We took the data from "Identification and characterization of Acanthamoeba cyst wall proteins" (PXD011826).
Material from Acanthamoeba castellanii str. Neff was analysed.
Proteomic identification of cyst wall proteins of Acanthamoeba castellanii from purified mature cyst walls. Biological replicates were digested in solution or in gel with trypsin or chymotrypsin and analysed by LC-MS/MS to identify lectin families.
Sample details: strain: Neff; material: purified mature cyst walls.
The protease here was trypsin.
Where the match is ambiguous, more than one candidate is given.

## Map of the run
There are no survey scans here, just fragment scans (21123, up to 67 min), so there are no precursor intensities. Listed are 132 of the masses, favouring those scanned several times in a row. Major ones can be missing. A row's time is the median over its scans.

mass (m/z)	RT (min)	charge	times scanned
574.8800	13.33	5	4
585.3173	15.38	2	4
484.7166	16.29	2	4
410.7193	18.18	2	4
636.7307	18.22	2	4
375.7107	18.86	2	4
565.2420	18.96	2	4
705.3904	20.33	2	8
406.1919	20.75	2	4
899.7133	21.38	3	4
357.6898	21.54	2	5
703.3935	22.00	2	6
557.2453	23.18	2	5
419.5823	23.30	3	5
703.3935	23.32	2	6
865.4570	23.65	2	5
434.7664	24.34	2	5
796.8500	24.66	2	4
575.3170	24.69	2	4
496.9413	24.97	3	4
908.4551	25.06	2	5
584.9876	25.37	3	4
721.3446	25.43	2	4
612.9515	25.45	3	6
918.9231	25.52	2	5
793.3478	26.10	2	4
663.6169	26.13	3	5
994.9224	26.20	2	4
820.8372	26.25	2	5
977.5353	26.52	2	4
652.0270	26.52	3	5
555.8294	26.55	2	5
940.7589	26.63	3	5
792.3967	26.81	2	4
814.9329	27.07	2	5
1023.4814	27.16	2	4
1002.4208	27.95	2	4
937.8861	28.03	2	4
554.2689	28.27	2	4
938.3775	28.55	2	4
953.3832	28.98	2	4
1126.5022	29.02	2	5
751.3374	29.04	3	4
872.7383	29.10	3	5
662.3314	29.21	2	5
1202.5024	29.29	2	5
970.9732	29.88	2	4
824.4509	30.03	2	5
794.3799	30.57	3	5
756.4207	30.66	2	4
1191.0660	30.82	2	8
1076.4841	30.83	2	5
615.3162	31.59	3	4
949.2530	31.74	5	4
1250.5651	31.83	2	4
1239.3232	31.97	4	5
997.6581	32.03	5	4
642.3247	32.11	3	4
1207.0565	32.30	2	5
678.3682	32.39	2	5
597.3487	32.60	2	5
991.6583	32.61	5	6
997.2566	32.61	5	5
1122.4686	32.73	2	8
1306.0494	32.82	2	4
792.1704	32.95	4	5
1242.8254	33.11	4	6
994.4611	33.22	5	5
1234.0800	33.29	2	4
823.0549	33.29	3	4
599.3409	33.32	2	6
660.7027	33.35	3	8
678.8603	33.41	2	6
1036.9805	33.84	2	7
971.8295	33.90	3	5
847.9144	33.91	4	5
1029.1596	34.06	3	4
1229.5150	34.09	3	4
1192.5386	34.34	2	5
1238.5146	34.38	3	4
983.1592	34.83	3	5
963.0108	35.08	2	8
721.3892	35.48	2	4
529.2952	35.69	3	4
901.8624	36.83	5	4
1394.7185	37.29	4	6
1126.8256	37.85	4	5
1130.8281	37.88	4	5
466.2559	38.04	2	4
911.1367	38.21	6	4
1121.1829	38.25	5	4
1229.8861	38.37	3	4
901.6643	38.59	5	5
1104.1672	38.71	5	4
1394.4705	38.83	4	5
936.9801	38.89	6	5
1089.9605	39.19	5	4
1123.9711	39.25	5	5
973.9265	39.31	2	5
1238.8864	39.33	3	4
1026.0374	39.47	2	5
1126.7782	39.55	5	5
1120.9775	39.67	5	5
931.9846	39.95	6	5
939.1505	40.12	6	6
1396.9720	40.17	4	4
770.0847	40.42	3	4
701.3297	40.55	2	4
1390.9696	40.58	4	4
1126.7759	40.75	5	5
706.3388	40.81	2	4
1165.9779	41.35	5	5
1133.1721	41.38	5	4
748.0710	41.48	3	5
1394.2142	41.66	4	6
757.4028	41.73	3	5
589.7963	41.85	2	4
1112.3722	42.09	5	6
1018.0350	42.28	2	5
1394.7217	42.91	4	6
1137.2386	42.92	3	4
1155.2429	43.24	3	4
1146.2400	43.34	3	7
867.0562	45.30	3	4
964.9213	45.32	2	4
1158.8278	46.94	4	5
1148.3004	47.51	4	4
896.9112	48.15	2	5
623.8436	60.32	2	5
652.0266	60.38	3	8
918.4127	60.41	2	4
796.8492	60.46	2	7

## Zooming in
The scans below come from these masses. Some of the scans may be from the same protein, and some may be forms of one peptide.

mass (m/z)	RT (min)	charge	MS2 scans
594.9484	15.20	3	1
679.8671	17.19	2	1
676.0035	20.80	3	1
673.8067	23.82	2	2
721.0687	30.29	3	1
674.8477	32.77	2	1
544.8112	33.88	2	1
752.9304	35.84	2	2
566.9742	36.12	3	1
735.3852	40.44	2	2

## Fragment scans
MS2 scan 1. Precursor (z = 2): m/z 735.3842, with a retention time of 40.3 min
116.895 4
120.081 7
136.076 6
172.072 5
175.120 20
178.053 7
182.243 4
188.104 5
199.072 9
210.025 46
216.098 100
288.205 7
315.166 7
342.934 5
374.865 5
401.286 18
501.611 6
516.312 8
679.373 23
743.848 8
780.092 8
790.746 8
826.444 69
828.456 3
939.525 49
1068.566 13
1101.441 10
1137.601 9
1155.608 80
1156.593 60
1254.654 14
Top candidate: TNVSEIFYDLIR [high, 99%]
Source protein: RAP1A, member of RAS oncogene family (ACA1_215900, L8GR43)
Marked peaks: immonium F 120.08; immonium Y 136.08; y1 175.12; a2 188.10; b2-NH3 199.07; b2 216.10; y2 288.21; b3 315.17; y3 401.29; y4 516.31; y5 679.37; y6 826.44; y7 939.53; y8 1068.57; y9-H2O 1137.60; y9 1155.61; y10 1254.65

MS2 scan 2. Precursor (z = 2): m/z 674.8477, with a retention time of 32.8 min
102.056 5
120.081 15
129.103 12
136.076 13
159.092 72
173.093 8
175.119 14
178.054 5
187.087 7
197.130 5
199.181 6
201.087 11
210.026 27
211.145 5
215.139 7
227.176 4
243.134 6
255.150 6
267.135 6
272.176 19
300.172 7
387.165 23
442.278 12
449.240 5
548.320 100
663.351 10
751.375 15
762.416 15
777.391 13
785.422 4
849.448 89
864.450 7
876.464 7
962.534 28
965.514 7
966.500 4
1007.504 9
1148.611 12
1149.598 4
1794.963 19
Top candidate: AEWLSVDPYLR [high, 99%]
Source protein: Zincbinding dehydrogenase family oxidoreductase (ACA1_314990, L8H100)
Marked peaks: immonium E 102.06; immonium Y 136.08; immonium W 159.09; a2 173.09; y1 175.12; b2 201.09; int(WL-CO) 272.18; int(WL) 300.17; b3 387.17; y4 548.32; y5 663.35; y6 762.42; y7 849.45; y8 962.53; y9 1148.61

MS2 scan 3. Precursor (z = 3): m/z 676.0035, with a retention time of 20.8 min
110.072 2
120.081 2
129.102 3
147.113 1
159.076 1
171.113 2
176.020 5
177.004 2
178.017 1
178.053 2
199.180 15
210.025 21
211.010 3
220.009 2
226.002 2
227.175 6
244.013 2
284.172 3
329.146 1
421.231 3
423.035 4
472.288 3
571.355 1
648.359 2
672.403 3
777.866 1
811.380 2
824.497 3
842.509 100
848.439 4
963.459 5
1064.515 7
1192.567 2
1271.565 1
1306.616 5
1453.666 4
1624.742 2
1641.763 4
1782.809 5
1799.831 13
Top candidate: LLSASTFNQTDAENIHHK [high, 99%]
Source protein: CBS domain containing protein (ACA1_201400, L8H3G1)
Marked peaks: immonium H 110.07; immonium F 120.08; y1-H2O 129.10; y1 147.11; a2 199.18; b2 227.18; y2 284.17; y3 421.23; y5 648.36; y13²⁺ 777.87; y7 848.44; y8 963.46; y9 1064.52; y10 1192.57; y11 1306.62; y14-NH3 1624.74; y14 1641.76; y16-NH3 1782.81; y16 1799.83

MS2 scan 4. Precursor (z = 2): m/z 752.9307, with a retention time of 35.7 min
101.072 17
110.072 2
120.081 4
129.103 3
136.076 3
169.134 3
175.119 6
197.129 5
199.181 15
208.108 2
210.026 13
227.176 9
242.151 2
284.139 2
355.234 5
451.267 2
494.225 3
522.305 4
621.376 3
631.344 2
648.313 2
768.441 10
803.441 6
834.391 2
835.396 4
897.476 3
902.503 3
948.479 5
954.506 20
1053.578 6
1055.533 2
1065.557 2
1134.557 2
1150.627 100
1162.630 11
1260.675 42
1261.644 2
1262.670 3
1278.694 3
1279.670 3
Top candidate: LIQPVGEFVAYIR [high, 99%]
Source protein: CBS domain containing protein (ACA1_201400, L8H3G1)
Marked peaks: immonium Q 101.07; immonium F 120.08; immonium Y 136.08; int(PV-CO) 169.13; y1 175.12; int(PV) 197.13; a2 199.18; b2 227.18; int(IQ) 242.15; b3 355.23; y3 451.27; y4 522.31; y5 621.38; y6 768.44; y7 897.48; y8 954.51; y9 1053.58; y10 1150.63; y11-H2O 1260.68; y11 1278.69

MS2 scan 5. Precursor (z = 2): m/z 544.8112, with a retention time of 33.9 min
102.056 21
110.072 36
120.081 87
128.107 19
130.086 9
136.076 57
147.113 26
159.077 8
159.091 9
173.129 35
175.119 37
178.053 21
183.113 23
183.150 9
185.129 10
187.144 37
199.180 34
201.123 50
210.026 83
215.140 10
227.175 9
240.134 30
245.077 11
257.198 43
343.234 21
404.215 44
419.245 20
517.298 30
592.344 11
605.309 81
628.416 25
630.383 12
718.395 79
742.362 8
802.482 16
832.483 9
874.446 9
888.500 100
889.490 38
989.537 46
Top candidate: VTGLIADLMR [high, 99%]
Source protein: Lglutamine synthetase (ACA1_037010, L8H0W1)
Marked peaks: a2 173.13; y1 175.12; b2-H2O 183.11; b2 201.12; b3-H2O 240.13; y3 419.25; y5 605.31; y6 718.40; y8 888.50

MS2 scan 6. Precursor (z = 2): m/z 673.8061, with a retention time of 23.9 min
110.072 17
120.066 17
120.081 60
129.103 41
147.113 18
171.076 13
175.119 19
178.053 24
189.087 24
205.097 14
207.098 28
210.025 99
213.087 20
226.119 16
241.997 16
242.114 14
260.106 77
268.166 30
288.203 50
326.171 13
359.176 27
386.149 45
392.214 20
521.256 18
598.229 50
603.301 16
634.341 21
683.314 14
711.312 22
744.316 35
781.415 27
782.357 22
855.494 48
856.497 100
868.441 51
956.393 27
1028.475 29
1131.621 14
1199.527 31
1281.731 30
Top candidate: FGNC[Carbamidomethyl]SFLESSAK [high, 99%]
Source protein: RAP1A, member of RAS oncogene family (ACA1_215900, L8GR43)
Marked peaks: immonium F 120.08; y1-H2O 129.10; y1 147.11; b2 205.10; y4 392.21; y5 521.26; y6 634.34; y7 781.42; y8 868.44; y9 1028.48; y11 1199.53

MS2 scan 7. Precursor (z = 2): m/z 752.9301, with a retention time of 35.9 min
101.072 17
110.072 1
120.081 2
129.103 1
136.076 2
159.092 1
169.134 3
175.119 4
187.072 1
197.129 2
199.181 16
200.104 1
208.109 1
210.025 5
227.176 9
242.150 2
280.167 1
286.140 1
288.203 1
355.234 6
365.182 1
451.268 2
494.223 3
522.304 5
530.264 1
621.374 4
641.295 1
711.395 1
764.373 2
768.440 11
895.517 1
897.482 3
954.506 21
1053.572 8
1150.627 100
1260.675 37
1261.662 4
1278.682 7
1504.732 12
Same precursor as scan 4 and at about the same time. Recurring here: that scan's y4, y5, y6, y7, y8, y9, y10 and y11.
Top candidate: LIQPVGEFVAYIR [high, 99%]
Source protein: CBS domain containing protein (ACA1_201400, L8H3G1)
Marked peaks: immonium Q 101.07; immonium F 120.08; immonium Y 136.08; int(PV-CO) 169.13; y1 175.12; int(GE) 187.07; int(PV) 197.13; a2 199.18; b2 227.18; int(IQ) 242.15; int(VGE) 286.14; y2 288.20; b3 355.23; y3 451.27; y4 522.30; int(PVGEF) 530.26; y5 621.37; y6 768.44; y7 897.48; y8 954.51; y9 1053.57; y10 1150.63; y11-H2O 1260.68; y11-NH3 1261.66; y11 1278.68

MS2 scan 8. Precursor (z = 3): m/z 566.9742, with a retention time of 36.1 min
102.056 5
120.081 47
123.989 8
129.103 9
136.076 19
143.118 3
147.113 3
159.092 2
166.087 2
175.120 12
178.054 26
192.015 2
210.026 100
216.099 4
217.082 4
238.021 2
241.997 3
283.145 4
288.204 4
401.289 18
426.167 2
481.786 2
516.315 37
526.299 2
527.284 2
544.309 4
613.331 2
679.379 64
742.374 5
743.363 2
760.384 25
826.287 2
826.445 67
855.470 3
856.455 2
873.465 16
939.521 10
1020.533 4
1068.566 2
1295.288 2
Against scan 1, the neutral mass is about 229.15 Da heavier. Recurring here: that scan's y1, y2, y3, y4, y5, y6, y7 and y8. Shifted by that mass: scan 1's b3 to 544.31 (b5 here).
Top candidate: TKTNVSEIFYDLIR [high, 99%]
Source protein: RAP1A, member of RAS oncogene family (ACA1_215900, L8GR43)
Marked peaks: immonium E 102.06; immonium F 120.08; immonium Y 136.08; y1 175.12; int(TN) 216.10; int(SE) 217.08; y2 288.20; y3 401.29; int(FYD) 426.17; y4 516.32; b5-H2O 526.30; b5-NH3 527.28; b5 544.31; b6-H2O 613.33; y5 679.38; b7-H2O 742.37; b7-NH3 743.36; b7 760.38; y6 826.45; b8-H2O 855.47; b8-NH3 856.46; b8 873.47; y7 939.52; b9 1020.53; y8 1068.57

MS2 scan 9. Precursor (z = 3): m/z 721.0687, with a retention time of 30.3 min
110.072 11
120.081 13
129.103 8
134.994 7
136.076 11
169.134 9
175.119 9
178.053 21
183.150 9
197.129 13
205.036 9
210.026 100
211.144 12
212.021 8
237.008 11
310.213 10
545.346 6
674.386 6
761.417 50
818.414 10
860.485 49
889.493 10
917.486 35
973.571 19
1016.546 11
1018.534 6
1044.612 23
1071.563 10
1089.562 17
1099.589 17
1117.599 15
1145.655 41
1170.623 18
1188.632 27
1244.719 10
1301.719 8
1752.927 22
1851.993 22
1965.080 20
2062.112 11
Top candidate: VPLVNAEGHVTAIVSESAIVR [high, 99%]
Source protein: CBS domain containing protein (ACA1_201400, L8H3G1)
Marked peaks: immonium H 110.07; a2 169.13; y1 175.12; int(PL-CO) 183.15; b2 197.13; int(PL) 211.14; b3 310.21; y5 545.35; y6 674.39; y7 761.42; y8 860.49; a9 889.49; b9 917.49; y9 973.57; b10 1016.55; y10 1044.61; b11-H2O 1099.59; b11 1117.60; y11 1145.66; b12-H2O 1170.62; b12 1188.63; y12 1244.72; b13 1301.72; y17 1752.93; y18 1851.99; y19 1965.08

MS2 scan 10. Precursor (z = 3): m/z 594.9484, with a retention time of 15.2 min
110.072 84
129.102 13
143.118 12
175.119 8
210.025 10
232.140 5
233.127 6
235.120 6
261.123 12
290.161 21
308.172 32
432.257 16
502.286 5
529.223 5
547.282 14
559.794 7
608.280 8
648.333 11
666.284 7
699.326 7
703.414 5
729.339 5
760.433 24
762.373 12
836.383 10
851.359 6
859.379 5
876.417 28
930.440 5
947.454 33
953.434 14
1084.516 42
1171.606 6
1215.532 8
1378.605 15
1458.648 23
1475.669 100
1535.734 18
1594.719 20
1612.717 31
Top candidate: AVHPYMHANNTDTVGR [high, 99%]
Source protein: CBS domain containing protein (ACA1_201400, L8H3G1)
Marked peaks: immonium H 110.07; a2 143.12; y1 175.12; y2 232.14; int(PY-CO) 233.13; int(HP) 235.12; int(PY) 261.12; b3-H2O 290.16; b3 308.17; y4 432.26; int(HPYM) 529.22; y5 547.28; y11²⁺ 608.28; y6 648.33; b6 699.33; y13-H2O²⁺ 729.34; y7 762.37; b7 836.38; y8 876.42; y9 947.45; y10 1084.52; y12 1378.61; y13-NH3 1458.65; y13 1475.67; y14-H2O 1594.72; y14 1612.72

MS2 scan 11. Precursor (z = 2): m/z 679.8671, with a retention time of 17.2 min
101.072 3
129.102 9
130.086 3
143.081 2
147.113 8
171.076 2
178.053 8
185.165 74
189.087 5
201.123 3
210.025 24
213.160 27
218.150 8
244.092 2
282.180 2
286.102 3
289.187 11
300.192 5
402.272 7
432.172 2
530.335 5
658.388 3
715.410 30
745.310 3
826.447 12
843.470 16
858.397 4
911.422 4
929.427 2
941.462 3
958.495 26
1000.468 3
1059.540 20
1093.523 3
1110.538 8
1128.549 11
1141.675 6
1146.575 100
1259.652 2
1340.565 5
Top candidate: VISTDQGQQLAAK [high, 99%]
Source protein: RAP1A, member of RAS oncogene family (ACA1_215900, L8GR43)
Marked peaks: immonium Q 101.07; y1-H2O 129.10; y1-NH3 130.09; int(AA) 143.08; y1 147.11; int(ST-H2O) 171.08; a2 185.17; int(ST) 189.09; y2-NH3 201.12; b2 213.16; y2 218.15; int(DQ) 244.09; b3-H2O 282.18; y3 289.19; b3 300.19; y4 402.27; int(STDQ) 432.17; y5 530.34; y6 658.39; y7 715.41; y8-NH3 826.45; y8 843.47; y9-NH3 941.46; y9 958.50; y10 1059.54; y11 1146.58; y12 1259.65

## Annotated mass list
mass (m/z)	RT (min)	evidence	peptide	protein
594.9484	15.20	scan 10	AVHPYMHANNTDTVGR	CBS domain containing protein (L8H3G1)
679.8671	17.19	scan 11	VISTDQGQQLAAK	RAP1A, member of RAS oncogene family (L8GR43)
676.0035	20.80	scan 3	LLSASTFNQTDAENIHHK	CBS domain containing protein (L8H3G1)
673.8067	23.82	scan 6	FGNC[Carbamidomethyl]SFLESSAK	RAP1A, member of RAS oncogene family (L8GR43)
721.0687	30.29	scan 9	VPLVNAEGHVTAIVSESAIVR	CBS domain containing protein (L8H3G1)
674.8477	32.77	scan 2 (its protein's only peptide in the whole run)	AEWLSVDPYLR	Zincbinding dehydrogenase family oxidoreductase (L8H100) (rests on one peptide)
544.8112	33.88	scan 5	VTGLIADLMR	Lglutamine synthetase (L8H0W1)
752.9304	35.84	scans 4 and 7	LIQPVGEFVAYIR	CBS domain containing protein (L8H3G1)
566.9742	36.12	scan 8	TKTNVSEIFYDLIR	RAP1A, member of RAS oncogene family (L8GR43)
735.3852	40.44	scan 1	TNVSEIFYDLIR	RAP1A, member of RAS oncogene family (L8GR43)

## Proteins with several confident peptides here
- Scans 1, 6, 8 and 11: 4 peptides of RAP1A, member of RAS oncogene family (ACA1_215900, L8GR43). These scans cover residues 74-112 of its 197 residues.
- Scans 3, 4, 7, 9 and 10: 4 peptides of CBS domain containing protein (ACA1_201400, L8H3G1). These scans cover residues 101-118, 160-180, 257-269 and 275-290 of its 337 residues.